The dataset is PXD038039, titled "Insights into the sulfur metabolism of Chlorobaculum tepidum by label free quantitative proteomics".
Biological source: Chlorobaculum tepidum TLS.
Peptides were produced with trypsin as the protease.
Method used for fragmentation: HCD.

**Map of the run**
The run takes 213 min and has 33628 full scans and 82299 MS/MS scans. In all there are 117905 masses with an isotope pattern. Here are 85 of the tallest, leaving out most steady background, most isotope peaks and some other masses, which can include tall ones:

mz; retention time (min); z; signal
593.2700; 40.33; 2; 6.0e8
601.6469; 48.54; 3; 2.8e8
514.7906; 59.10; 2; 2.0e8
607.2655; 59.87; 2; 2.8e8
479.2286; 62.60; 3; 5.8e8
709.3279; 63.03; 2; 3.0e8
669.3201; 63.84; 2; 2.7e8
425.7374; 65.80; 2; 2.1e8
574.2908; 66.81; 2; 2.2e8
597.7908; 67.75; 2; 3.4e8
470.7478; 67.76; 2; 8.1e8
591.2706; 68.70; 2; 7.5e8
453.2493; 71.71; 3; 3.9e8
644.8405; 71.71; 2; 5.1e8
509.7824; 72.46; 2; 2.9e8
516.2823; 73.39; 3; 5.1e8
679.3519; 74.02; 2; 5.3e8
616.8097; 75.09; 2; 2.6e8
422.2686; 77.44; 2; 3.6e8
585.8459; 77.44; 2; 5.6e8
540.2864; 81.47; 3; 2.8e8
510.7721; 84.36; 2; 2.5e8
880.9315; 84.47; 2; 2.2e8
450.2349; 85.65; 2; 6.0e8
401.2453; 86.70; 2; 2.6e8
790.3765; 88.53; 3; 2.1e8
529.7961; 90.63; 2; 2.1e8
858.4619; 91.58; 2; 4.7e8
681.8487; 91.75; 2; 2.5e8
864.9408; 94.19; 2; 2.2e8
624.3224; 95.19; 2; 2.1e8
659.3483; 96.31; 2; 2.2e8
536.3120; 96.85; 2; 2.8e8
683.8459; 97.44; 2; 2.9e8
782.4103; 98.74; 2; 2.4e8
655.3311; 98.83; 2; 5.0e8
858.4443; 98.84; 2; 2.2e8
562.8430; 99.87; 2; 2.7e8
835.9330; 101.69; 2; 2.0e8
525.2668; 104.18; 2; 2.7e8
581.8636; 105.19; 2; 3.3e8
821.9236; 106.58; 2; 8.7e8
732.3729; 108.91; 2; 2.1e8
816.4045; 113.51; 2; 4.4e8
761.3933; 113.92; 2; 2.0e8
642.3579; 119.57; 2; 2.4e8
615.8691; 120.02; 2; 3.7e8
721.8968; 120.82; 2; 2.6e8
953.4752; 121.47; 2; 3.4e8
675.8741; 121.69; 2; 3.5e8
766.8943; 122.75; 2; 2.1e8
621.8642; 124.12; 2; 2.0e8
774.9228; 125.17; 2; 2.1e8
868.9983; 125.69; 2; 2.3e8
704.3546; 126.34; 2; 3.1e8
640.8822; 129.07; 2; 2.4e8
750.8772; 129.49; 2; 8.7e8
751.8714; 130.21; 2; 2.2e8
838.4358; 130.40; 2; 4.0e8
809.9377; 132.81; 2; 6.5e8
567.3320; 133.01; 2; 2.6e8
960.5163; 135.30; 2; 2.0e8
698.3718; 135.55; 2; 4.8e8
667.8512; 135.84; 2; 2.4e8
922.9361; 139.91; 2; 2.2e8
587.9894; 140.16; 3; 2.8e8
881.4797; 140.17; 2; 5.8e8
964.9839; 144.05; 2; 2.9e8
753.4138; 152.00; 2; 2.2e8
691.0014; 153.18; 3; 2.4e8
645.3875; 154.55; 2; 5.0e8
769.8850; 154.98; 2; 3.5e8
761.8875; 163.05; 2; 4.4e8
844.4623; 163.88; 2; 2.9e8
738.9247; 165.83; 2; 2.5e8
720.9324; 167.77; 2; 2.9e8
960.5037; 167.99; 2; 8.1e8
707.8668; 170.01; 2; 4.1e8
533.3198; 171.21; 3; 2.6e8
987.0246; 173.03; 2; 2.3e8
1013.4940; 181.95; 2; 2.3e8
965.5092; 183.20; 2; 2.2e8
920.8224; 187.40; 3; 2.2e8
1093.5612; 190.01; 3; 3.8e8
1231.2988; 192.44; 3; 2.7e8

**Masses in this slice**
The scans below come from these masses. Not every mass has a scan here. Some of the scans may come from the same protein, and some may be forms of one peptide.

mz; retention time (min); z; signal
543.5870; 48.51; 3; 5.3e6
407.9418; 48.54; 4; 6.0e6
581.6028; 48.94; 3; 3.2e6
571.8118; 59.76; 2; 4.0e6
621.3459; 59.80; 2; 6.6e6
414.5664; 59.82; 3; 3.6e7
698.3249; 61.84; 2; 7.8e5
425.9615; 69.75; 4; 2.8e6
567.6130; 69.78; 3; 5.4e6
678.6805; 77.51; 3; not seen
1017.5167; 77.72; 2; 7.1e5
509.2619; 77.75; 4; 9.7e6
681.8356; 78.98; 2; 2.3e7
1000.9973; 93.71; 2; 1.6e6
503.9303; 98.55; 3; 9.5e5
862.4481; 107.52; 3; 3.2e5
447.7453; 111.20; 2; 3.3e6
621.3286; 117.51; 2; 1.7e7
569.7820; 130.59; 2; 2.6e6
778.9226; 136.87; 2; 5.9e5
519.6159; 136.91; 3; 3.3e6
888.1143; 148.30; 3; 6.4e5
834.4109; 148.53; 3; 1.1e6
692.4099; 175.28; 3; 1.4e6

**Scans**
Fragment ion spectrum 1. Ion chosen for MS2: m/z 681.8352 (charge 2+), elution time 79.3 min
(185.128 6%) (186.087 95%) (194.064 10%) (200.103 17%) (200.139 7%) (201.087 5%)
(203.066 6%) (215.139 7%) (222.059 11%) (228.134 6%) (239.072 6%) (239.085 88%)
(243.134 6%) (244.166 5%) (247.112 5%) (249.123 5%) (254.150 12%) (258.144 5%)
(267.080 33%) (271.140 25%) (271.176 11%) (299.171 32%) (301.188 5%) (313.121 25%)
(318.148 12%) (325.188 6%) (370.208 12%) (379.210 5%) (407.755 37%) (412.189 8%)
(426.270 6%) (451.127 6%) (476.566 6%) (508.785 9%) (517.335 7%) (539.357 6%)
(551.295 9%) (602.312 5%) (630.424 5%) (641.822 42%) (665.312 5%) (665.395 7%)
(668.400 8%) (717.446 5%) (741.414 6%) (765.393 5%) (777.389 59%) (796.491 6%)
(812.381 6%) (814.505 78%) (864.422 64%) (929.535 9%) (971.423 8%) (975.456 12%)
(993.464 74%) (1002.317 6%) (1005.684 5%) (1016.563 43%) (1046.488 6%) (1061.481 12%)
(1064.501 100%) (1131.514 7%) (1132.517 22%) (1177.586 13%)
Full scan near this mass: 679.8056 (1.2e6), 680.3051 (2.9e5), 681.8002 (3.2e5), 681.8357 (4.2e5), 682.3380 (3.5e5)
Best hit: ANIAESPENYVR (confidence 99%)
Source protein: Acetyltransferase, CysE/LacA/LpxA/NodL family (CT1899, Q8KB90)
Assignments:
(185.128 6%)(IA internal) (186.087 95%)(b2+) (194.064 10%)(?) (200.103 17%)(?) (200.139 7%)(NI-CO internal) (201.087 5%)(AE internal)
(203.066 6%)(?) (215.139 7%)(?) (222.059 11%)(?) (228.134 6%)(NI internal) (239.072 6%)(?) (239.085 88%)(?)
(243.134 6%)(?) (244.166 5%)(?) (247.112 5%)(?) (249.123 5%)(?) (254.150 12%)(?) (258.144 5%)(?)
(267.080 33%)(?) (271.140 25%)(?) (271.176 11%)(a3+) (299.171 32%)(b3+) (301.188 5%)(?) (313.121 25%)(?)
(318.148 12%)(?) (325.188 6%)(?) (370.208 12%)(b4+) (379.210 5%)(?) (407.755 37%)(?) (412.189 8%)(?)
(426.270 6%)(?) (451.127 6%)(?) (476.566 6%)(?) (508.785 9%)(?) (517.335 7%)(?) (539.357 6%)(?)
(551.295 9%)(y4+) (602.312 5%)(?) (630.424 5%)(?) (641.822 42%)(?) (665.312 5%)(?) (665.395 7%)(?)
(668.400 8%)(?) (717.446 5%)(?) (741.414 6%)(?) (765.393 5%)(?) (777.389 59%)(y6+) (796.491 6%)(?)
(812.381 6%)(b8+) (814.505 78%)(?) (864.422 64%)(y7+) (929.535 9%)(?) (971.423 8%)(?) (975.456 12%)(y8-H2O+)
(993.464 74%)(y8+) (1002.317 6%)(?) (1005.684 5%)(?) (1016.563 43%)(?) (1046.488 6%)(y9-H2O+) (1061.481 12%)(?)
(1064.501 100%)(y9+) (1131.514 7%)(?) (1132.517 22%)(?) (1177.586 13%)(y10+)

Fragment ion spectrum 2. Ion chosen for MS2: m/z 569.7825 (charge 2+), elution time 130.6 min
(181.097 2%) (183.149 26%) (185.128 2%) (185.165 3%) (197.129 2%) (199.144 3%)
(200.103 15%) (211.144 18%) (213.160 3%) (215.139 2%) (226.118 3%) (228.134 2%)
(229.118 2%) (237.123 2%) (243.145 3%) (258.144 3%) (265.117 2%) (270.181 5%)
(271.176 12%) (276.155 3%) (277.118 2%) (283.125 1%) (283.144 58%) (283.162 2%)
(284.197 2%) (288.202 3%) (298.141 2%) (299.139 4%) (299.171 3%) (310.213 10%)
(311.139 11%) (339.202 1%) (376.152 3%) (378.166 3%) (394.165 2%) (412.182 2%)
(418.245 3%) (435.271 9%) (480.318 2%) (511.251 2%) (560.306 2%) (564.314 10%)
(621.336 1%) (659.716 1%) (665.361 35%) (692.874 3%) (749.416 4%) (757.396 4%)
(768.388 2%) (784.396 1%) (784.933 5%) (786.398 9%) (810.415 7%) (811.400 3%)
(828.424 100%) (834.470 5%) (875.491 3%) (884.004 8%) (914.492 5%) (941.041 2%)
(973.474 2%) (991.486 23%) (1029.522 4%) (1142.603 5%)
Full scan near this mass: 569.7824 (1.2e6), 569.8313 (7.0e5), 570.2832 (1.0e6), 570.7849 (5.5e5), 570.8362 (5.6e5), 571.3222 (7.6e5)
Best hit: FYYTEFLR (confidence 99%)
Source protein: Small ribosomal subunit biogenesis GTPase RsgA (rsgA, Q8KC52)
Assignments:
(181.097 2%)(?) (183.149 26%)(?) (185.128 2%)(?) (185.165 3%)(?) (197.129 2%)(?) (199.144 3%)(?)
(200.103 15%)(?) (211.144 18%)(?) (213.160 3%)(?) (215.139 2%)(?) (226.118 3%)(?) (228.134 2%)(?)
(229.118 2%)(?) (237.123 2%)(YT-CO internal) (243.145 3%)(?) (258.144 3%)(?) (265.117 2%)(YT internal) (270.181 5%)(?)
(271.176 12%)(y2-NH3+) (276.155 3%)(?) (277.118 2%)(EF internal) (283.125 1%)(?) (283.144 58%)(a2+) (283.162 2%)(?)
(284.197 2%)(?) (288.202 3%)(y2+) (298.141 2%)(?) (299.139 4%)(?) (299.171 3%)(?) (310.213 10%)(?)
(311.139 11%)(b2+) (339.202 1%)(?) (376.152 3%)(?) (378.166 3%)(TEF internal) (394.165 2%)(?) (412.182 2%)(?)
(418.245 3%)(y3-NH3+) (435.271 9%)(y3+) (480.318 2%)(?) (511.251 2%)(?) (560.306 2%)(?) (564.314 10%)(y4+)
(621.336 1%)(?) (659.716 1%)(?) (665.361 35%)(y5+) (692.874 3%)(?) (749.416 4%)(?) (757.396 4%)(?)
(768.388 2%)(?) (784.396 1%)(?) (784.933 5%)(?) (786.398 9%)(?) (810.415 7%)(y6-H2O+) (811.400 3%)(y6-NH3+)
(828.424 100%)(y6+) (834.470 5%)(?) (875.491 3%)(?) (884.004 8%)(?) (914.492 5%)(?) (941.041 2%)(?)
(973.474 2%)(y7-H2O+) (991.486 23%)(y7+) (1029.522 4%)(?) (1142.603 5%)(?)

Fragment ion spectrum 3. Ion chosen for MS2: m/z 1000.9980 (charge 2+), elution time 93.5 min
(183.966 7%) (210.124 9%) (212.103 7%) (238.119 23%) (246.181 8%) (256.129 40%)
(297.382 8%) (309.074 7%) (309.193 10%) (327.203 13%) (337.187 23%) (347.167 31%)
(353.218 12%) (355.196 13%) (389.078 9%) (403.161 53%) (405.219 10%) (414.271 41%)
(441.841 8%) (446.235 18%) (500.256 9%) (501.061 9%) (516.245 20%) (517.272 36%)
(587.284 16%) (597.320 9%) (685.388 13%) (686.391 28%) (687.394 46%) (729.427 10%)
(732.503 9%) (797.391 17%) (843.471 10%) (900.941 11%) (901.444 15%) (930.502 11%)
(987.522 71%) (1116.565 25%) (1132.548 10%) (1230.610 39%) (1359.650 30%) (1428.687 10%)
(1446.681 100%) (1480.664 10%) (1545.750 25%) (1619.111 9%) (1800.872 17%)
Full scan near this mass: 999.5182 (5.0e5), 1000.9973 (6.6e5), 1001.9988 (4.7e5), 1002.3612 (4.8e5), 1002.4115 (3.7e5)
Best hit: TVPGTVSENEGSNLVAVGDR (confidence 99%)
Source protein: Small ribosomal subunit biogenesis GTPase RsgA (rsgA, Q8KC52)
Assignments:
(183.966 7%)(?) (210.124 9%)(?) (212.103 7%)(?) (238.119 23%)(PGT-H2O internal) (246.181 8%)(?) (256.129 40%)(PGT internal)
(297.382 8%)(?) (309.074 7%)(?) (309.193 10%)(?) (327.203 13%)(a4+) (337.187 23%)(b4-H2O+) (347.167 31%)(y3+)
(353.218 12%)(?) (355.196 13%)(b4+) (389.078 9%)(?) (403.161 53%)(?) (405.219 10%)(?) (414.271 41%)(?)
(441.841 8%)(?) (446.235 18%)(y4+) (500.256 9%)(?) (501.061 9%)(?) (516.245 20%)(?) (517.272 36%)(y5+)
(587.284 16%)(?) (597.320 9%)(?) (685.388 13%)(?) (686.391 28%)(?) (687.394 46%)(?) (729.427 10%)(y7+)
(732.503 9%)(?) (797.391 17%)(?) (843.471 10%)(y8+) (900.941 11%)(y18++) (901.444 15%)(y18++ isotope) (930.502 11%)(y9+)
(987.522 71%)(y10+) (1116.565 25%)(y11+) (1132.548 10%)(?) (1230.610 39%)(y12+) (1359.650 30%)(y13+) (1428.687 10%)(?)
(1446.681 100%)(y14+) (1480.664 10%)(?) (1545.750 25%)(y15+) (1619.111 9%)(?) (1800.872 17%)(y18+)

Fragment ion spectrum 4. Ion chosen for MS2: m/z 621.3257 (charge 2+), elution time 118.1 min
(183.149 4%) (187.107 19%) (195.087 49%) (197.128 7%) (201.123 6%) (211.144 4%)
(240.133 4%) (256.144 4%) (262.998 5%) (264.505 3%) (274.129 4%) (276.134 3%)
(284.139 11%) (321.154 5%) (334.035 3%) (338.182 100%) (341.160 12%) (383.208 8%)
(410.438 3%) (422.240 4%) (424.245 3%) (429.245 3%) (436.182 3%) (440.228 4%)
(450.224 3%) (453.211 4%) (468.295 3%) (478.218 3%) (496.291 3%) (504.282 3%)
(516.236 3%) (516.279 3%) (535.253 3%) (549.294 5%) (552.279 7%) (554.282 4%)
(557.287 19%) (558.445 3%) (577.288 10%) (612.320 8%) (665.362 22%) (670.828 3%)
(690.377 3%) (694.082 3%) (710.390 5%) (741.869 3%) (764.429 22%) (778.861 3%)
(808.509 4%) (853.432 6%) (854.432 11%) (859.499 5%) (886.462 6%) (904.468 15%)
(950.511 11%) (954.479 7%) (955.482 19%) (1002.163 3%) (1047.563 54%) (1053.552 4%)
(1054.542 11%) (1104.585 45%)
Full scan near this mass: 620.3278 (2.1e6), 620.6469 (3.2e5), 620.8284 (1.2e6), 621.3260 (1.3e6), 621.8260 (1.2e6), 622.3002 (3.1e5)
Best hit: HGPWVIVDYR (confidence 99%)
Source protein: Uncharacterized protein (CT1320.1, Q4W544)
Assignments:
(183.149 4%)(?) (187.107 19%)(?) (195.087 49%)(b2+) (197.128 7%)(?) (201.123 6%)(?) (211.144 4%)(?)
(240.133 4%)(?) (256.144 4%)(PW-CO internal) (262.998 5%)(?) (264.505 3%)(?) (274.129 4%)(b3-H2O+) (276.134 3%)(?)
(284.139 11%)(PW internal) (321.154 5%)(y2-NH3+) (334.035 3%)(?) (338.182 100%)(y2+) (341.160 12%)(GPW internal) (383.208 8%)(PWV internal)
(410.438 3%)(?) (422.240 4%)(?) (424.245 3%)(?) (429.245 3%)(?) (436.182 3%)(y3-NH3+) (440.228 4%)(GPWV internal)
(450.224 3%)(a4+) (453.211 4%)(y3+) (468.295 3%)(?) (478.218 3%)(b4+) (496.291 3%)(PWVI internal) (504.282 3%)(?)
(516.236 3%)(?) (516.279 3%)(?) (535.253 3%)(y4-NH3+) (549.294 5%)(a5+) (552.279 7%)(y4+) (554.282 4%)(?)
(557.287 19%)(?) (558.445 3%)(?) (577.288 10%)(b5+) (612.320 8%)(precursor-H2O++) (665.362 22%)(y5+) (670.828 3%)(?)
(690.377 3%)(b6+) (694.082 3%)(?) (710.390 5%)(PWVIVD internal) (741.869 3%)(?) (764.429 22%)(y6+) (778.861 3%)(?)
(808.509 4%)(?) (853.432 6%)(?) (854.432 11%)(?) (859.499 5%)(?) (886.462 6%)(b8-H2O+) (904.468 15%)(b8+)
(950.511 11%)(y7+) (954.479 7%)(?) (955.482 19%)(?) (1002.163 3%)(?) (1047.563 54%)(y8+) (1053.552 4%)(?)
(1054.542 11%)(?) (1104.585 45%)(y9+)

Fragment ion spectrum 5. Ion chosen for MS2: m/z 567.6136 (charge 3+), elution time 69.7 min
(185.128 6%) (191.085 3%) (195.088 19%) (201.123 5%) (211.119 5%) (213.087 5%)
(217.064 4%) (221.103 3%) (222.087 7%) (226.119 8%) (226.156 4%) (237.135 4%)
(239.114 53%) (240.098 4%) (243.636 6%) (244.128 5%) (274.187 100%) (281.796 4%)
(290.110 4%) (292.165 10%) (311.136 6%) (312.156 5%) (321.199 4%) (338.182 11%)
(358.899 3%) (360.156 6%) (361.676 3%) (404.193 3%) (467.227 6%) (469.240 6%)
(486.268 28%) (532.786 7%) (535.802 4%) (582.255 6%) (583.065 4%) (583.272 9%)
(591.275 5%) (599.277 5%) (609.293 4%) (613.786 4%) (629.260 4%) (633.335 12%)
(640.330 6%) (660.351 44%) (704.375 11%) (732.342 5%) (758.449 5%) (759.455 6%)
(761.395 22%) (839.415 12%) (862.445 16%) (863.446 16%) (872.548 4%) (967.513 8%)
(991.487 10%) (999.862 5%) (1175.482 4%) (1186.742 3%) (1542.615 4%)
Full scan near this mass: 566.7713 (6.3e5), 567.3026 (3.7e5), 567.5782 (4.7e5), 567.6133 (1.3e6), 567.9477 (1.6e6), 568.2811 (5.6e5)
Best hit: THVEDKETGAFPDVR (confidence 99%)
Source protein: Polysulfide reductase, subunit B, putative (CT0495, Q8KF37)
Assignments:
(185.128 6%)(?) (191.085 3%)(?) (195.088 19%)(?) (201.123 5%)(?) (211.119 5%)(a2+) (213.087 5%)(PD internal)
(217.064 4%)(?) (221.103 3%)(b2-H2O+) (222.087 7%)(?) (226.119 8%)(?) (226.156 4%)(?) (237.135 4%)(HV internal)
(239.114 53%)(b2+) (240.098 4%)(?) (243.636 6%)(y4++) (244.128 5%)(DK internal) (274.187 100%)(y2+) (281.796 4%)(?)
(290.110 4%)(?) (292.165 10%)(?) (311.136 6%)(?) (312.156 5%)(PDV internal) (321.199 4%)(?) (338.182 11%)(b3+)
(358.899 3%)(?) (360.156 6%)(FPD internal) (361.676 3%)(?) (404.193 3%)(?) (467.227 6%)(b4+) (469.240 6%)(y4-NH3+)
(486.268 28%)(y4+) (532.786 7%)(?) (535.802 4%)(?) (582.255 6%)(b5+) (583.065 4%)(?) (583.272 9%)(?)
(591.275 5%)(?) (599.277 5%)(b11-H2O++) (609.293 4%)(y11-NH3++) (613.786 4%)(?) (629.260 4%)(?) (633.335 12%)(y5+)
(640.330 6%)(?) (660.351 44%)(?) (704.375 11%)(y6+) (732.342 5%)(?) (758.449 5%)(?) (759.455 6%)(?)
(761.395 22%)(y7+) (839.415 12%)(?) (862.445 16%)(y8+) (863.446 16%)(y8+ isotope) (872.548 4%)(?) (967.513 8%)(?)
(991.487 10%)(y9+) (999.862 5%)(?) (1175.482 4%)(?) (1186.742 3%)(?) (1542.615 4%)(?)

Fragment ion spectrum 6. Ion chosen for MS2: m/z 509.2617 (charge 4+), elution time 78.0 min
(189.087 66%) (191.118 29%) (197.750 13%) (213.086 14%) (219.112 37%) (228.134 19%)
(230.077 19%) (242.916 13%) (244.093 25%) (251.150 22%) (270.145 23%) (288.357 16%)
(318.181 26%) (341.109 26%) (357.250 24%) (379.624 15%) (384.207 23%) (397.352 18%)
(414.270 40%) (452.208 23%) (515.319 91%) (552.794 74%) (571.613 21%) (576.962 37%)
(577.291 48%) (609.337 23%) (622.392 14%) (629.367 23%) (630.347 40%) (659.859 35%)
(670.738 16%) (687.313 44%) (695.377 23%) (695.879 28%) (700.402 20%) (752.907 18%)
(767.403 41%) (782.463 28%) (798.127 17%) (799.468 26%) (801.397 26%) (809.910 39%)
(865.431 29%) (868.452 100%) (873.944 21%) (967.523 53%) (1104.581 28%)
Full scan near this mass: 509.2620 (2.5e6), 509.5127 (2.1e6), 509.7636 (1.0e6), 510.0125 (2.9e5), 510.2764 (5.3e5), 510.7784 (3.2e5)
Best hit: TSVQDNATLHVTHDTGPLK (confidence 99%)
Source protein: Acetyltransferase, CysE/LacA/LpxA/NodL family (CT1899, Q8KB90)
Assignments:
(189.087 66%)(b2+) (191.118 29%)(?) (197.750 13%)(?) (213.086 14%)(?) (219.112 37%)(?) (228.134 19%)(VQ internal)
(230.077 19%)(DN internal) (242.916 13%)(?) (244.093 25%)(QD internal) (251.150 22%)(LH internal) (270.145 23%)(b3-H2O+) (288.357 16%)(?)
(318.181 26%)(?) (341.109 26%)(?) (357.250 24%)(y3+) (379.624 15%)(?) (384.207 23%)(y7++) (397.352 18%)(?)
(414.270 40%)(y4+) (452.208 23%)(?) (515.319 91%)(y5+) (552.794 74%)(y10++) (571.613 21%)(?) (576.962 37%)(?)
(577.291 48%)(?) (609.337 23%)(y11++) (622.392 14%)(?) (629.367 23%)(?) (630.347 40%)(y6+) (659.859 35%)(y12++)
(670.738 16%)(?) (687.313 44%)(?) (695.377 23%)(y13++) (695.879 28%)(y13++ isotope) (700.402 20%)(?) (752.907 18%)(?)
(767.403 41%)(y7+) (782.463 28%)(?) (798.127 17%)(?) (799.468 26%)(?) (801.397 26%)(y15-NH3++) (809.910 39%)(y15++)
(865.431 29%)(y16-NH3++) (868.452 100%)(y8+) (873.944 21%)(y16++) (967.523 53%)(y9+) (1104.581 28%)(y10+)

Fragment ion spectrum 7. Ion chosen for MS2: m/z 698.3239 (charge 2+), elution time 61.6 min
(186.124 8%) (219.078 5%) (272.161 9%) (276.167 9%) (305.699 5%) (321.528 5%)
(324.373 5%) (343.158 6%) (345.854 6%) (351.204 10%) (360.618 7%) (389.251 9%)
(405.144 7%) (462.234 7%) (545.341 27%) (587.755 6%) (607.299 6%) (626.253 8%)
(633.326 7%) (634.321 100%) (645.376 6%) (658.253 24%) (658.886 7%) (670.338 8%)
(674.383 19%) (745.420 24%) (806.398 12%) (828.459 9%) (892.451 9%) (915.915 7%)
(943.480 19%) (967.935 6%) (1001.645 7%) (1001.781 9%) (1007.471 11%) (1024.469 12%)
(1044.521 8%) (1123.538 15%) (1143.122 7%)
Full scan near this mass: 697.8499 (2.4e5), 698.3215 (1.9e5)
Best hit: ASETDM[Oxidation]AEGVITR (confidence 99%)
Source protein: Small ribosomal subunit biogenesis GTPase RsgA (rsgA, Q8KC52)
Assignments:
(186.124 8%)(?) (219.078 5%)(?) (272.161 9%)(?) (276.167 9%)(y2+) (305.699 5%)(?) (321.528 5%)(?)
(324.373 5%)(?) (343.158 6%)(?) (345.854 6%)(?) (351.204 10%)(?) (360.618 7%)(?) (389.251 9%)(y3+)
(405.144 7%)(M[Oxidation]AEG internal) (462.234 7%)(?) (545.341 27%)(y5+) (587.755 6%)(?) (607.299 6%)(?) (626.253 8%)(?)
(633.326 7%)(?) (634.321 100%)(?) (645.376 6%)(?) (658.253 24%)(?) (658.886 7%)(?) (670.338 8%)(?)
(674.383 19%)(y6+) (745.420 24%)(y7+) (806.398 12%)(?) (828.459 9%)(y8-CH4SO+) (892.451 9%)(y8+) (915.915 7%)(?)
(943.480 19%)(y9-CH4SO+) (967.935 6%)(?) (1001.645 7%)(?) (1001.781 9%)(?) (1007.471 11%)(?) (1024.469 12%)(?)
(1044.521 8%)(?) (1123.538 15%)(?) (1143.122 7%)(?)

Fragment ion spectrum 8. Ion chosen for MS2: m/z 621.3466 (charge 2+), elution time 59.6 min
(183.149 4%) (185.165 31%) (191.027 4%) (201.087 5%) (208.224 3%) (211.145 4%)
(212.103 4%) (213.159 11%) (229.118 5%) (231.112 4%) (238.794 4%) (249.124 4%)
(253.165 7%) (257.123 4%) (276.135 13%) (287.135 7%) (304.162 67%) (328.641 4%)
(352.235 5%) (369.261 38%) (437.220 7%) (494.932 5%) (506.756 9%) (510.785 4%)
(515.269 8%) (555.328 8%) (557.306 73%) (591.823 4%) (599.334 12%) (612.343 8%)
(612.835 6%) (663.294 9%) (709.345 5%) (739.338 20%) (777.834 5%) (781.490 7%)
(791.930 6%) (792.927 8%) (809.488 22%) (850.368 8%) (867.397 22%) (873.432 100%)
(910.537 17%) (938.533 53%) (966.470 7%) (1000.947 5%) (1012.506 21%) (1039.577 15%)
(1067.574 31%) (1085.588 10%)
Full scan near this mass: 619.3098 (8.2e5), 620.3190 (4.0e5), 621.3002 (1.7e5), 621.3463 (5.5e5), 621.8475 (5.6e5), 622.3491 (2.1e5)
Best hit: VIRPITEEER (confidence 99%)
Source protein: Acetyltransferase, CysE/LacA/LpxA/NodL family (CT1899, Q8KB90)
Assignments:
(183.149 4%)(PI-CO internal) (185.165 31%)(a2+) (191.027 4%)(?) (201.087 5%)(?) (208.224 3%)(?) (211.145 4%)(PI internal)
(212.103 4%)(?) (213.159 11%)(b2+) (229.118 5%)(?) (231.112 4%)(?) (238.794 4%)(?) (249.124 4%)(?)
(253.165 7%)(?) (257.123 4%)(?) (276.135 13%)(?) (287.135 7%)(y2-NH3+) (304.162 67%)(y2+) (328.641 4%)(?)
(352.235 5%)(b3-NH3+) (369.261 38%)(b3+) (437.220 7%)(y7++) (494.932 5%)(?) (506.756 9%)(y8-NH3++) (510.785 4%)(?)
(515.269 8%)(y8++) (555.328 8%)(?) (557.306 73%)(?) (591.823 4%)(?) (599.334 12%)(?) (612.343 8%)(precursor-H2O++)
(612.835 6%)(precursor-NH3++) (663.294 9%)(y5+) (709.345 5%)(?) (739.338 20%)(?) (777.834 5%)(?) (781.490 7%)(a7+)
(791.930 6%)(?) (792.927 8%)(?) (809.488 22%)(b7+) (850.368 8%)(?) (867.397 22%)(?) (873.432 100%)(y7+)
(910.537 17%)(a8+) (938.533 53%)(b8+) (966.470 7%)(?) (1000.947 5%)(?) (1012.506 21%)(y8-NH3+) (1039.577 15%)(a9+)
(1067.574 31%)(b9+) (1085.588 10%)(?)

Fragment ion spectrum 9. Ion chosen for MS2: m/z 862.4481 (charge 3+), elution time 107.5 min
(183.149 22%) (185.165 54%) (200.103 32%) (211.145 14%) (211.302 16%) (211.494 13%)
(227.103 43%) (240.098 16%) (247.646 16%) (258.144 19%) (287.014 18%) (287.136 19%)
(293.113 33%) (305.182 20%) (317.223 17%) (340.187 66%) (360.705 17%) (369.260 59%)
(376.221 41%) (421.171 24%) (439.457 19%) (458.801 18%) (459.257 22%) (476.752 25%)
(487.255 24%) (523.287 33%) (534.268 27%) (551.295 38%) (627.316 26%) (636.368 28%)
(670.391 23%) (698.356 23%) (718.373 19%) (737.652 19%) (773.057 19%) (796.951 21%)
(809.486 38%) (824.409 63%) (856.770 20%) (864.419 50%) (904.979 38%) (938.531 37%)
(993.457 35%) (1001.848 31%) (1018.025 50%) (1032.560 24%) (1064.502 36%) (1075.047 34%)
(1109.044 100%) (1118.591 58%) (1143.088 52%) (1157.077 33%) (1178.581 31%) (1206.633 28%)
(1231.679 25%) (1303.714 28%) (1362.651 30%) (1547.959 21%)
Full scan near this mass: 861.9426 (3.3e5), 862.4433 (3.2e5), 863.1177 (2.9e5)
Compared with scan 1, this peptide measures about 1222.67 Da heavier. The peaks in common include scan 1's y4+, y7+, y8+ and y9+.
Best hit: VIRPITEEERANIAESPENYVR (confidence 90%)
Source protein: Acetyltransferase, CysE/LacA/LpxA/NodL family (CT1899, Q8KB90)
Assignments:
(183.149 22%)(PI-CO internal) (185.165 54%)(a2+) (200.103 32%)(?) (211.145 14%)(PI internal) (211.302 16%)(?) (211.494 13%)(?)
(227.103 43%)(PE internal) (240.098 16%)(?) (247.646 16%)(?) (258.144 19%)(?) (287.014 18%)(?) (287.136 19%)(?)
(293.113 33%)(?) (305.182 20%)(?) (317.223 17%)(?) (340.187 66%)(?) (360.705 17%)(?) (369.260 59%)(b3+)
(376.221 41%)(?) (421.171 24%)(?) (439.457 19%)(?) (458.801 18%)(?) (459.257 22%)(?) (476.752 25%)(?)
(487.255 24%)(?) (523.287 33%)(?) (534.268 27%)(y4-NH3+) (551.295 38%)(y4+) (627.316 26%)(?) (636.368 28%)(?)
(670.391 23%)(?) (698.356 23%)(?) (718.373 19%)(?) (737.652 19%)(?) (773.057 19%)(?) (796.951 21%)(?)
(809.486 38%)(b7+) (824.409 63%)(y14++) (856.770 20%)(precursor-NH3+++) (864.419 50%)(y7+) (904.979 38%)(b16++) (938.531 37%)(b8+)
(993.457 35%)(y8+) (1001.848 31%)(?) (1018.025 50%)(b18++) (1032.560 24%)(?) (1064.502 36%)(y9+) (1075.047 34%)(b19++)
(1109.044 100%)(y19++) (1118.591 58%)(?) (1143.088 52%)(?) (1157.077 33%)(?) (1178.581 31%)(y20-NH3++) (1206.633 28%)(?)
(1231.679 25%)(?) (1303.714 28%)(?) (1362.651 30%)(y12+) (1547.959 21%)(?)

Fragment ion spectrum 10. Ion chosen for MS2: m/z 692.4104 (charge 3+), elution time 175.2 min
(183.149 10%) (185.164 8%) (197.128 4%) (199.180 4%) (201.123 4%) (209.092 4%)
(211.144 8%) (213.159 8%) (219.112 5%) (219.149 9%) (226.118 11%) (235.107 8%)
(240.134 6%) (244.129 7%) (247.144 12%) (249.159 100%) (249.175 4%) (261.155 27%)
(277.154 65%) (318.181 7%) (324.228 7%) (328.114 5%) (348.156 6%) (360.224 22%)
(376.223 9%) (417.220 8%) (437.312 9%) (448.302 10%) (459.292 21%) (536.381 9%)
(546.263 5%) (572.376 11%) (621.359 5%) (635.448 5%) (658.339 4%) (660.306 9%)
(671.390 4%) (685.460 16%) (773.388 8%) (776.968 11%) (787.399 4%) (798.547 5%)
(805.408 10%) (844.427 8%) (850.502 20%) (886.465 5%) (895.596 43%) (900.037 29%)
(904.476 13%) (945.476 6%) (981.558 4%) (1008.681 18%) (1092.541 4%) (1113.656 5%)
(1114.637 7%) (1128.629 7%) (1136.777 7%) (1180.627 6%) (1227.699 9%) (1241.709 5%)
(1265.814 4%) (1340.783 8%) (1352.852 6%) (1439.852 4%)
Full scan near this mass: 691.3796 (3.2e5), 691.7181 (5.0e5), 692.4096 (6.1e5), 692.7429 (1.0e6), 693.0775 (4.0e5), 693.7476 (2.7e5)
Best hit: YLVFAESEKLPLLIVVNK (confidence 99%)
Source protein: Small ribosomal subunit biogenesis GTPase RsgA (rsgA, Q8KC52)
Assignments:
(183.149 10%)(LP-CO internal) (185.164 8%)(LV-CO internal) (197.128 4%)(?) (199.180 4%)(?) (201.123 4%)(?) (209.092 4%)(?)
(211.144 8%)(LP internal) (213.159 8%)(LV internal) (219.112 5%)(FA internal) (219.149 9%)(VF-CO internal) (226.118 11%)(?) (235.107 8%)(?)
(240.134 6%)(?) (244.129 7%)(y2-NH3+) (247.144 12%)(VF internal) (249.159 100%)(a2+) (249.175 4%)(?) (261.155 27%)(y2+)
(277.154 65%)(b2+) (318.181 7%)(VFA internal) (324.228 7%)(LPL internal) (328.114 5%)(?) (348.156 6%)(FAE internal) (360.224 22%)(y3+)
(376.223 9%)(b3+) (417.220 8%)(?) (437.312 9%)(LPLL internal) (448.302 10%)(y8++) (459.292 21%)(y4+) (536.381 9%)(PLLIV internal)
(546.263 5%)(?) (572.376 11%)(y5+) (621.359 5%)(?) (635.448 5%)(PLLIVV internal) (658.339 4%)(?) (660.306 9%)(?)
(671.390 4%)(?) (685.460 16%)(y6+) (773.388 8%)(?) (776.968 11%)(y14++) (787.399 4%)(?) (798.547 5%)(y7+)
(805.408 10%)(?) (844.427 8%)(?) (850.502 20%)(y15++) (886.465 5%)(?) (895.596 43%)(y8+) (900.037 29%)(y16++)
(904.476 13%)(?) (945.476 6%)(?) (981.558 4%)(?) (1008.681 18%)(y9+) (1092.541 4%)(?) (1113.656 5%)(?)
(1114.637 7%)(?) (1128.629 7%)(?) (1136.777 7%)(y10+) (1180.627 6%)(b10+) (1227.699 9%)(?) (1241.709 5%)(?)
(1265.814 4%)(y11+) (1340.783 8%)(?) (1352.852 6%)(y12+) (1439.852 4%)(?)

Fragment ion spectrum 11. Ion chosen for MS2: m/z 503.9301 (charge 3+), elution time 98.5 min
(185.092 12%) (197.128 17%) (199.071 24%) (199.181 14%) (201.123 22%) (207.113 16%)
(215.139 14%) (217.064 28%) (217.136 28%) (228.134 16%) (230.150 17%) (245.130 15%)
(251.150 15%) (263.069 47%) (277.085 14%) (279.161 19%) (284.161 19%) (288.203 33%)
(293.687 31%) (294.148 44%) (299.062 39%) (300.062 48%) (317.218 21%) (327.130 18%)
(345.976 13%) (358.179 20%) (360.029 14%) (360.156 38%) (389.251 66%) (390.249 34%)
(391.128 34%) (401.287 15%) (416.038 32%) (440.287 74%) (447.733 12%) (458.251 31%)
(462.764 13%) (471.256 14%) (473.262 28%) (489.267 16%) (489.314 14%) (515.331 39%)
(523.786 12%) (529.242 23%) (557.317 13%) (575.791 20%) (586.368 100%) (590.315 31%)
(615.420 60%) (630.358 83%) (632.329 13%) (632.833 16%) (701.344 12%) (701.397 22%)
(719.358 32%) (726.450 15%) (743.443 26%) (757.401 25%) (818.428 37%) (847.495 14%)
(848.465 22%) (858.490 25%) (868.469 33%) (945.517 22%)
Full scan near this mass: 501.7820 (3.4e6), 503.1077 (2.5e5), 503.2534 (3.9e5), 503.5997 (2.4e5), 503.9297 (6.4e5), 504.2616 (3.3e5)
Best hit: VTGASYIVETGDGLK (confidence 90%)
Source protein: Small ribosomal subunit biogenesis GTPase RsgA (rsgA, Q8KC52)
Assignments:
(185.092 12%)(?) (197.128 17%)(?) (199.071 24%)(?) (199.181 14%)(?) (201.123 22%)(b2+) (207.113 16%)(?)
(215.139 14%)(?) (217.064 28%)(?) (217.136 28%)(?) (228.134 16%)(?) (230.150 17%)(a3+) (245.130 15%)(?)
(251.150 15%)(?) (263.069 47%)(?) (277.085 14%)(?) (279.161 19%)(?) (284.161 19%)(?) (288.203 33%)(?)
(293.687 31%)(?) (294.148 44%)(?) (299.062 39%)(?) (300.062 48%)(?) (317.218 21%)(y3+) (327.130 18%)(?)
(345.976 13%)(?) (358.179 20%)(?) (360.029 14%)(?) (360.156 38%)(?) (389.251 66%)(?) (390.249 34%)(?)
(391.128 34%)(?) (401.287 15%)(?) (416.038 32%)(?) (440.287 74%)(?) (447.733 12%)(?) (458.251 31%)(?)
(462.764 13%)(?) (471.256 14%)(y5-H2O+) (473.262 28%)(?) (489.267 16%)(y5+) (489.314 14%)(?) (515.331 39%)(?)
(523.786 12%)(?) (529.242 23%)(?) (557.317 13%)(?) (575.791 20%)(?) (586.368 100%)(?) (590.315 31%)(y6+)
(615.420 60%)(?) (630.358 83%)(?) (632.329 13%)(?) (632.833 16%)(?) (701.344 12%)(y7-H2O+) (701.397 22%)(?)
(719.358 32%)(y7+) (726.450 15%)(?) (743.443 26%)(?) (757.401 25%)(?) (818.428 37%)(y8+) (847.495 14%)(?)
(848.465 22%)(?) (858.490 25%)(?) (868.469 33%)(?) (945.517 22%)(?)
Another precursor seems to contribute: QTSFTPFDPVSKR, 3+, precursor 503.93. Ions: 390.249 y3+; 489.314 y4+; 586.368 y5+; 701.397 y6+; 848.465 y7+; 945.517 y8+

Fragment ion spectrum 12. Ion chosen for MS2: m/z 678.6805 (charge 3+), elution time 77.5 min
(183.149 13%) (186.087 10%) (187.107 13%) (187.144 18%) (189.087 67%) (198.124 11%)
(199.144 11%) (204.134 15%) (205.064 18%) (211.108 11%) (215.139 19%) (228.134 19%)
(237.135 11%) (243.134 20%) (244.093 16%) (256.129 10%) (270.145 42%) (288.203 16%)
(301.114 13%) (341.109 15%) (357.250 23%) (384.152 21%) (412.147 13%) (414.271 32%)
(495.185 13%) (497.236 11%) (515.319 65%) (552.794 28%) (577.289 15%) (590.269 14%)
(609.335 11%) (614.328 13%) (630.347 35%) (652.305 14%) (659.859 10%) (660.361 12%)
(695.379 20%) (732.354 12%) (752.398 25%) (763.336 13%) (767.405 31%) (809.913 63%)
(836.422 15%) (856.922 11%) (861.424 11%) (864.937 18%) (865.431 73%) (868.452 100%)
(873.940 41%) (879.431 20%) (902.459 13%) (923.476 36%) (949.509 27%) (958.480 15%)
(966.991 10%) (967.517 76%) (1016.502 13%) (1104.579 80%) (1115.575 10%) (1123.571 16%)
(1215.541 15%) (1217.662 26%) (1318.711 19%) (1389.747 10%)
The same neutral mass as scan 6, in a different charge state. The peaks in common include that scan's y9+, y10+, y10++, y11++, y12++, y13++, y15++ and y16++.
Best hit: TSVQDNATLHVTHDTGPLK (confidence 99%)
Source protein: Acetyltransferase, CysE/LacA/LpxA/NodL family (CT1899, Q8KB90)
Assignments:
(183.149 13%)(?) (186.087 10%)(NA internal) (187.107 13%)(SV internal) (187.144 18%)(TL-CO internal) (189.087 67%)(b2+) (198.124 11%)(?)
(199.144 11%)(?) (204.134 15%)(?) (205.064 18%)(?) (211.108 11%)(?) (215.139 19%)(TL internal) (228.134 19%)(VQ internal)
(237.135 11%)(HV internal) (243.134 20%)(?) (244.093 16%)(QD internal) (256.129 10%)(TGP internal) (270.145 42%)(b3-H2O+) (288.203 16%)(?)
(301.114 13%)(DNA internal) (341.109 15%)(?) (357.250 23%)(y3+) (384.152 21%)(?) (412.147 13%)(?) (414.271 32%)(y4+)
(495.185 13%)(?) (497.236 11%)(?) (515.319 65%)(y5+) (552.794 28%)(y10++) (577.289 15%)(?) (590.269 14%)(?)
(609.335 11%)(y11++) (614.328 13%)(?) (630.347 35%)(y6+) (652.305 14%)(?) (659.859 10%)(y12++) (660.361 12%)(y12++ isotope)
(695.379 20%)(y13++) (732.354 12%)(?) (752.398 25%)(y14++) (763.336 13%)(?) (767.405 31%)(y7+) (809.913 63%)(y15++)
(836.422 15%)(?) (856.922 11%)(?) (861.424 11%)(?) (864.937 18%)(y16-H2O++) (865.431 73%)(y16-NH3++) (868.452 100%)(y8+)
(873.940 41%)(y16++) (879.431 20%)(?) (902.459 13%)(?) (923.476 36%)(y17++) (949.509 27%)(y9-H2O+) (958.480 15%)(y18-NH3++)
(966.991 10%)(y18++) (967.517 76%)(y9+) (1016.502 13%)(?) (1104.579 80%)(y10+) (1115.575 10%)(?) (1123.571 16%)(?)
(1215.541 15%)(?) (1217.662 26%)(y11+) (1318.711 19%)(y12+) (1389.747 10%)(y13+)

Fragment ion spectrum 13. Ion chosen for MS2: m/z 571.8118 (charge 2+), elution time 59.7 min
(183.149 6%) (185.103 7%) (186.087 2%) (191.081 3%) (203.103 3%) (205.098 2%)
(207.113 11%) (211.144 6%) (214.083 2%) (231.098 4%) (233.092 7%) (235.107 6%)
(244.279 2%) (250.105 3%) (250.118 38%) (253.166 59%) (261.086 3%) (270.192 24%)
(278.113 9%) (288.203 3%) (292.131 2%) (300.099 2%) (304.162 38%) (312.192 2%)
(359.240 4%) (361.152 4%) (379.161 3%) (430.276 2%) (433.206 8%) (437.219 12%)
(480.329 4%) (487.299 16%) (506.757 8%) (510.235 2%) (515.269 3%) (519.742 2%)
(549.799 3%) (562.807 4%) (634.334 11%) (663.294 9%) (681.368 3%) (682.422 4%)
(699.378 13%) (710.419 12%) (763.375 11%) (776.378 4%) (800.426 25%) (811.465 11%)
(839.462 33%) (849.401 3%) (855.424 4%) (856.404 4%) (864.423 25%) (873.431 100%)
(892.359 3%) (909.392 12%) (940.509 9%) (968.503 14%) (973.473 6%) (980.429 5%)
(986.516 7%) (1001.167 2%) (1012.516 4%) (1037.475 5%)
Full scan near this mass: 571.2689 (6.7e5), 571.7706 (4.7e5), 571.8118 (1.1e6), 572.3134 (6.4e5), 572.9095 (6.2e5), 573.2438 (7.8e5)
Compared with scan 8, this peptide measures about 99.07 Da lighter. The peaks in common include scan 8's y2+, y5+, y7+, y7++ and y8++. Moved by the same mass: scan 8's b3+ to 270.192 (b2+ here), b7+ to 710.419 (b6+ here), b8+ to 839.462 (b7+ here), b9+ to 968.503 (b8+ here).
Best hit: IRPITEEER (confidence 99%)
Source protein: Acetyltransferase, CysE/LacA/LpxA/NodL family (CT1899, Q8KB90)
Assignments:
(183.149 6%)(PI-CO internal) (185.103 7%)(?) (186.087 2%)(?) (191.081 3%)(?) (203.103 3%)(TE-CO internal) (205.098 2%)(?)
(207.113 11%)(?) (211.144 6%)(PI internal) (214.083 2%)(?) (231.098 4%)(TE internal) (233.092 7%)(?) (235.107 6%)(?)
(244.279 2%)(?) (250.105 3%)(?) (250.118 38%)(?) (253.166 59%)(b2-NH3+) (261.086 3%)(?) (270.192 24%)(b2+)
(278.113 9%)(?) (288.203 3%)(?) (292.131 2%)(?) (300.099 2%)(?) (304.162 38%)(y2+) (312.192 2%)(PIT internal)
(359.240 4%)(?) (361.152 4%)(?) (379.161 3%)(?) (430.276 2%)(?) (433.206 8%)(y3+) (437.219 12%)(y7++)
(480.329 4%)(b4+) (487.299 16%)(?) (506.757 8%)(y8-NH3++) (510.235 2%)(?) (515.269 3%)(y8++) (519.742 2%)(?)
(549.799 3%)(?) (562.807 4%)(precursor-H2O++) (634.334 11%)(?) (663.294 9%)(y5+) (681.368 3%)(?) (682.422 4%)(a6+)
(699.378 13%)(?) (710.419 12%)(b6+) (763.375 11%)(?) (776.378 4%)(y6+) (800.426 25%)(?) (811.465 11%)(a7+)
(839.462 33%)(b7+) (849.401 3%)(?) (855.424 4%)(y7-H2O+) (856.404 4%)(y7-NH3+) (864.423 25%)(?) (873.431 100%)(y7+)
(892.359 3%)(?) (909.392 12%)(?) (940.509 9%)(a8+) (968.503 14%)(b8+) (973.473 6%)(?) (980.429 5%)(?)
(986.516 7%)(?) (1001.167 2%)(?) (1012.516 4%)(?) (1037.475 5%)(?)

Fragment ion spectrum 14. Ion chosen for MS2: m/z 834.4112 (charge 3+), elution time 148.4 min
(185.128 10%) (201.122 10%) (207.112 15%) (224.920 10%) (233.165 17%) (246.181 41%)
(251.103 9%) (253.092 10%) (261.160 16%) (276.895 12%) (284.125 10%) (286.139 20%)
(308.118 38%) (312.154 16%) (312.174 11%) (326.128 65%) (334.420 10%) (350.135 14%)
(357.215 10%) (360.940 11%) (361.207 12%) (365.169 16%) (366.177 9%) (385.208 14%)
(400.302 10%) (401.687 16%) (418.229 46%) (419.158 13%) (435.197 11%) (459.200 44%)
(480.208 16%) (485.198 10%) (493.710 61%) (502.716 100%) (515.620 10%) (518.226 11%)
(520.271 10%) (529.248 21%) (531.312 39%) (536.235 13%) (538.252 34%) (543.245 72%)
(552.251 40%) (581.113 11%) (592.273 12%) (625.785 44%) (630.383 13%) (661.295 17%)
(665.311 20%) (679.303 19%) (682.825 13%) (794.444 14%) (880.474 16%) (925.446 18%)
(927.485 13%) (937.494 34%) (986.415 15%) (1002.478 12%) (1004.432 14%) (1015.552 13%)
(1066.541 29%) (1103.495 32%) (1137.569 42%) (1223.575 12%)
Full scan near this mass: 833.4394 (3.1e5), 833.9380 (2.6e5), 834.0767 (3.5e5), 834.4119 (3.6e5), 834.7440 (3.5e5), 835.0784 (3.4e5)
Best hit: [Acetyl]-M[Oxidation]HPEIHDSVFLAEGSYVIGDVK (confidence 90%)
Source protein: Acetyltransferase, CysE/LacA/LpxA/NodL family (CT1899, Q8KB90)
Assignments:
(185.128 10%)(?) (201.122 10%)(?) (207.112 15%)(?) (224.920 10%)(?) (233.165 17%)(?) (246.181 41%)(y2+)
(251.103 9%)(?) (253.092 10%)(?) (261.160 16%)(?) (276.895 12%)(?) (284.125 10%)(?) (286.139 20%)(IGD internal)
(308.118 38%)(?) (312.154 16%)(?) (312.174 11%)(?) (326.128 65%)(?) (334.420 10%)(?) (350.135 14%)(?)
(357.215 10%)(?) (360.940 11%)(?) (361.207 12%)(y3+) (365.169 16%)(?) (366.177 9%)(IHD internal) (385.208 14%)(VIGD internal)
(400.302 10%)(?) (401.687 16%)(?) (418.229 46%)(y4+) (419.158 13%)(?) (435.197 11%)(?) (459.200 44%)(?)
(480.208 16%)(?) (485.198 10%)(?) (493.710 61%)(?) (502.716 100%)(?) (515.620 10%)(?) (518.226 11%)(?)
(520.271 10%)(?) (529.248 21%)(?) (531.312 39%)(y5+) (536.235 13%)(?) (538.252 34%)(?) (543.245 72%)(?)
(552.251 40%)(?) (581.113 11%)(?) (592.273 12%)(PEIHD internal) (625.785 44%)(?) (630.383 13%)(y6+) (661.295 17%)(?)
(665.311 20%)(?) (679.303 19%)(PEIHDS internal) (682.825 13%)(b11++) (794.444 14%)(?) (880.474 16%)(y8+) (925.446 18%)(?)
(927.485 13%)(?) (937.494 34%)(y9+) (986.415 15%)(?) (1002.478 12%)(?) (1004.432 14%)(?) (1015.552 13%)(?)
(1066.541 29%)(y10+) (1103.495 32%)(?) (1137.569 42%)(y11+) (1223.575 12%)(?)

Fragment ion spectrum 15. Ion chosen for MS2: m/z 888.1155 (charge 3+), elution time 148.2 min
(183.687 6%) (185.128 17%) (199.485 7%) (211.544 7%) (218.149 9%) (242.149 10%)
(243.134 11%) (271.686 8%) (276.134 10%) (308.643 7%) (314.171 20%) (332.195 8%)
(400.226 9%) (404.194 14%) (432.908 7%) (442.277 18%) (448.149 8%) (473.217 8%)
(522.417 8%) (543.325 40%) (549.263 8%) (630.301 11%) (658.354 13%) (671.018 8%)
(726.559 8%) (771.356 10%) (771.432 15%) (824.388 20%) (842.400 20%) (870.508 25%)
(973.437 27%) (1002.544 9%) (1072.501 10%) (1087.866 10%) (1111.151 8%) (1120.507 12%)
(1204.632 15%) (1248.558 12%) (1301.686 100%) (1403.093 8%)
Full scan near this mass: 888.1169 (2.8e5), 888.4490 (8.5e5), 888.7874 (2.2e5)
Best hit: GVHTTTSSAMFQLPGGGYVIDTPGIR (confidence 90%)
Source protein: Small ribosomal subunit biogenesis GTPase RsgA (rsgA, Q8KC52)
Assignments:
(183.687 6%)(?) (185.128 17%)(?) (199.485 7%)(?) (211.544 7%)(?) (218.149 9%)(?) (242.149 10%)(QL internal)
(243.134 11%)(?) (271.686 8%)(?) (276.134 10%)(FQ internal) (308.643 7%)(?) (314.171 20%)(?) (332.195 8%)(?)
(400.226 9%)(?) (404.194 14%)(?) (432.908 7%)(?) (442.277 18%)(y4+) (448.149 8%)(?) (473.217 8%)(?)
(522.417 8%)(?) (543.325 40%)(y5+) (549.263 8%)(?) (630.301 11%)(?) (658.354 13%)(y6+) (671.018 8%)(?)
(726.559 8%)(?) (771.356 10%)(b8+) (771.432 15%)(y7+) (824.388 20%)(b9-H2O+) (842.400 20%)(b9+) (870.508 25%)(y8+)
(973.437 27%)(b10+) (1002.544 9%)(?) (1072.501 10%)(?) (1087.866 10%)(?) (1111.151 8%)(?) (1120.507 12%)(b11+)
(1204.632 15%)(y12+) (1248.558 12%)(b12+) (1301.686 100%)(y13+) (1403.093 8%)(?)

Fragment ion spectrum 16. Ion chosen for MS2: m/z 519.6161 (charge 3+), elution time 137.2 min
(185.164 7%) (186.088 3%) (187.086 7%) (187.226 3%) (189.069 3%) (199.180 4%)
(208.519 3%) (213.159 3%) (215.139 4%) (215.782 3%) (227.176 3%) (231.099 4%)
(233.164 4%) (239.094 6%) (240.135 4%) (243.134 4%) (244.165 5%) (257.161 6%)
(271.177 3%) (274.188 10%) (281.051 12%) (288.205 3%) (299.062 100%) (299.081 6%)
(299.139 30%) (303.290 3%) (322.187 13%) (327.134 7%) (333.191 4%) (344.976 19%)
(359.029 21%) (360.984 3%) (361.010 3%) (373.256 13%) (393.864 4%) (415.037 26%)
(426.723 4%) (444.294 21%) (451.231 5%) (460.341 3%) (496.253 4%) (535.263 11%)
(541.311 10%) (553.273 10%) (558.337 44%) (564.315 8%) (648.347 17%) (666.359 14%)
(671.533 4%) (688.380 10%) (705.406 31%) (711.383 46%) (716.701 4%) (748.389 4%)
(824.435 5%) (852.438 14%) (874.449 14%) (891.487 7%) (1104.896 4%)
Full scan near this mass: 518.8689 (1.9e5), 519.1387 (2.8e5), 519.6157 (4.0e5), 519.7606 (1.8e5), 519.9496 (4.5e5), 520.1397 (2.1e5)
Best hit: IGAHSSIWFNAVVR (confidence 99%)
Source protein: Acetyltransferase, CysE/LacA/LpxA/NodL family (CT1899, Q8KB90)
Assignments:
(185.164 7%)(?) (186.088 3%)(?) (187.086 7%)(?) (187.226 3%)(?) (189.069 3%)(?) (199.180 4%)(?)
(208.519 3%)(?) (213.159 3%)(?) (215.139 4%)(?) (215.782 3%)(?) (227.176 3%)(?) (231.099 4%)(?)
(233.164 4%)(?) (239.094 6%)(?) (240.135 4%)(?) (243.134 4%)(?) (244.165 5%)(?) (257.161 6%)(y2-NH3+)
(271.177 3%)(?) (274.188 10%)(y2+) (281.051 12%)(?) (288.205 3%)(?) (299.062 100%)(?) (299.081 6%)(?)
(299.139 30%)(?) (303.290 3%)(?) (322.187 13%)(?) (327.134 7%)(?) (333.191 4%)(?) (344.976 19%)(?)
(359.029 21%)(?) (360.984 3%)(?) (361.010 3%)(?) (373.256 13%)(y3+) (393.864 4%)(?) (415.037 26%)(?)
(426.723 4%)(b8++) (444.294 21%)(y4+) (451.231 5%)(?) (460.341 3%)(?) (496.253 4%)(?) (535.263 11%)(b6-H2O+)
(541.311 10%)(y5-NH3+) (553.273 10%)(b6+) (558.337 44%)(y5+) (564.315 8%)(?) (648.347 17%)(b7-H2O+) (666.359 14%)(b7+)
(671.533 4%)(?) (688.380 10%)(y6-NH3+) (705.406 31%)(y6+) (711.383 46%)(?) (716.701 4%)(?) (748.389 4%)(?)
(824.435 5%)(?) (852.438 14%)(b8+) (874.449 14%)(?) (891.487 7%)(y7+) (1104.896 4%)(?)

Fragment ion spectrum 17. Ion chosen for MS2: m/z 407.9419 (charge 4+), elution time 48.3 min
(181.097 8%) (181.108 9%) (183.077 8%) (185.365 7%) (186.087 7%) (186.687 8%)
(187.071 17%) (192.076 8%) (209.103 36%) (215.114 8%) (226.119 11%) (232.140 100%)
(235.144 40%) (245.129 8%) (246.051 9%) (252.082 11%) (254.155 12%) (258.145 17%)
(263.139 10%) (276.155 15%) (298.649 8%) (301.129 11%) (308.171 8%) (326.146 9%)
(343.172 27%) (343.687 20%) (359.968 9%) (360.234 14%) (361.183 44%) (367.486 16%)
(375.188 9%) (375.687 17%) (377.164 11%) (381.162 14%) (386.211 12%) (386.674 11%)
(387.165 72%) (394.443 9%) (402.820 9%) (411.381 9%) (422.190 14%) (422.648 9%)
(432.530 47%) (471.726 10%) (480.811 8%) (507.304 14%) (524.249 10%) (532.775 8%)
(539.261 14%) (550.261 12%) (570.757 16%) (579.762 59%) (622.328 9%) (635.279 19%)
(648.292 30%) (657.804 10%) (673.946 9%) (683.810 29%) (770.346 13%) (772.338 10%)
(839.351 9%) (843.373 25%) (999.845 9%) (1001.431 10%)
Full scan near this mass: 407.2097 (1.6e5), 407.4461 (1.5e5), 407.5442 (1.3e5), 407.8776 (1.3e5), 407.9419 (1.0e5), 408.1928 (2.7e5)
Best hit: YVAHYREEGYEGR (confidence 99%)
Source protein: Acetyltransferase, CysE/LacA/LpxA/NodL family (CT1899, Q8KB90)
Assignments:
(181.097 8%)(y3++) (181.108 9%)(AH-CO internal) (183.077 8%)(?) (185.365 7%)(?) (186.087 7%)(?) (186.687 8%)(?)
(187.071 17%)(EG internal) (192.076 8%)(?) (209.103 36%)(AH internal) (215.114 8%)(y2-NH3+) (226.119 11%)(?) (232.140 100%)(y2+)
(235.144 40%)(a2+) (245.129 8%)(b2-H2O+) (246.051 9%)(?) (252.082 11%)(?) (254.155 12%)(?) (258.145 17%)(?)
(263.139 10%)(b2+) (276.155 15%)(?) (298.649 8%)(?) (301.129 11%)(HY internal) (308.171 8%)(VAH internal) (326.146 9%)(?)
(343.172 27%)(y3-H2O+) (343.687 20%)(?) (359.968 9%)(?) (360.234 14%)(?) (361.183 44%)(y3+) (367.486 16%)(?)
(375.188 9%)(?) (375.687 17%)(?) (377.164 11%)(?) (381.162 14%)(?) (386.211 12%)(?) (386.674 11%)(?)
(387.165 72%)(?) (394.443 9%)(?) (402.820 9%)(?) (411.381 9%)(?) (422.190 14%)(?) (422.648 9%)(?)
(432.530 47%)(y10+++) (471.726 10%)(?) (480.811 8%)(?) (507.304 14%)(?) (524.249 10%)(y4+) (532.775 8%)(?)
(539.261 14%)(?) (550.261 12%)(?) (570.757 16%)(y9-H2O++) (579.762 59%)(y9++) (622.328 9%)(?) (635.279 19%)(?)
(648.292 30%)(y10++) (657.804 10%)(?) (673.946 9%)(?) (683.810 29%)(y11++) (770.346 13%)(?) (772.338 10%)(?)
(839.351 9%)(y7+) (843.373 25%)(?) (999.845 9%)(?) (1001.431 10%)(?)

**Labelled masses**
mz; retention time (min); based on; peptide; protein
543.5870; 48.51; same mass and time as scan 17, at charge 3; YVAHYREEGYEGR; Acetyltransferase, CysE/LacA/LpxA/NodL family (Q8KB90)
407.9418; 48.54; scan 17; YVAHYREEGYEGR; Acetyltransferase, CysE/LacA/LpxA/NodL family (Q8KB90)
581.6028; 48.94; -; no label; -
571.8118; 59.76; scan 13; IRPITEEER; Acetyltransferase, CysE/LacA/LpxA/NodL family (Q8KB90)
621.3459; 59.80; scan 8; VIRPITEEER; Acetyltransferase, CysE/LacA/LpxA/NodL family (Q8KB90)
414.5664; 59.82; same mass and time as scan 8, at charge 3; VIRPITEEER; Acetyltransferase, CysE/LacA/LpxA/NodL family (Q8KB90)
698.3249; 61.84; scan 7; ASETDM[Oxidation]AEGVITR; rsgA
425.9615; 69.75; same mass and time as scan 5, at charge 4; THVEDKETGAFPDVR; Polysulfide reductase, subunit B, putative (Q8KF37)
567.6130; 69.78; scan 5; THVEDKETGAFPDVR; Polysulfide reductase, subunit B, putative (Q8KF37)
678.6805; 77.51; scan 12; TSVQDNATLHVTHDTGPLK; Acetyltransferase, CysE/LacA/LpxA/NodL family (Q8KB90)
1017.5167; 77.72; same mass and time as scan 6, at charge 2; TSVQDNATLHVTHDTGPLK; Acetyltransferase, CysE/LacA/LpxA/NodL family (Q8KB90)
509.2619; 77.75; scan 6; TSVQDNATLHVTHDTGPLK; Acetyltransferase, CysE/LacA/LpxA/NodL family (Q8KB90)
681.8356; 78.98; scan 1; ANIAESPENYVR; Acetyltransferase, CysE/LacA/LpxA/NodL family (Q8KB90)
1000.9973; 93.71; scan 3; TVPGTVSENEGSNLVAVGDR; rsgA
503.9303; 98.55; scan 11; VTGASYIVETGDGLK; rsgA
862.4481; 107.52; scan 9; VIRPITEEERANIAESPENYVR; Acetyltransferase, CysE/LacA/LpxA/NodL family (Q8KB90)
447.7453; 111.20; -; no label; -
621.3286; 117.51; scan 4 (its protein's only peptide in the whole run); HGPWVIVDYR; Uncharacterized protein (Q4W544) (rests on one peptide)
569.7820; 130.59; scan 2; FYYTEFLR; rsgA
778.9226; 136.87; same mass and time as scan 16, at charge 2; IGAHSSIWFNAVVR; Acetyltransferase, CysE/LacA/LpxA/NodL family (Q8KB90)
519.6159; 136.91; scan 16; IGAHSSIWFNAVVR; Acetyltransferase, CysE/LacA/LpxA/NodL family (Q8KB90)
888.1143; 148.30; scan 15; GVHTTTSSAMFQLPGGGYVIDTPGIR; rsgA
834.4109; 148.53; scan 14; [Acetyl]-M[Oxidation]HPEIHDSVFLAEGSYVIGDVK; Acetyltransferase, CysE/LacA/LpxA/NodL family (Q8KB90)
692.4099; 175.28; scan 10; YLVFAESEKLPLLIVVNK; rsgA

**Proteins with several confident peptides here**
- Scans 1, 6, 8, 9, 12, 13, 14, 16 and 17: 8 peptides of Acetyltransferase, CysE/LacA/LpxA/NodL family (CT1899, Q8KB90). These scans cover residues 1-36, 48-66 and 133-167 of its 167 residues.
- Scans 2, 3, 7, 10, 11 and 15: 6 peptides of Small ribosomal subunit biogenesis GTPase RsgA (rsgA, Q8KC52). These scans cover residues 12-26, 31-50, 57-69, 121-138, 219-244 and 258-265 of its 311 residues.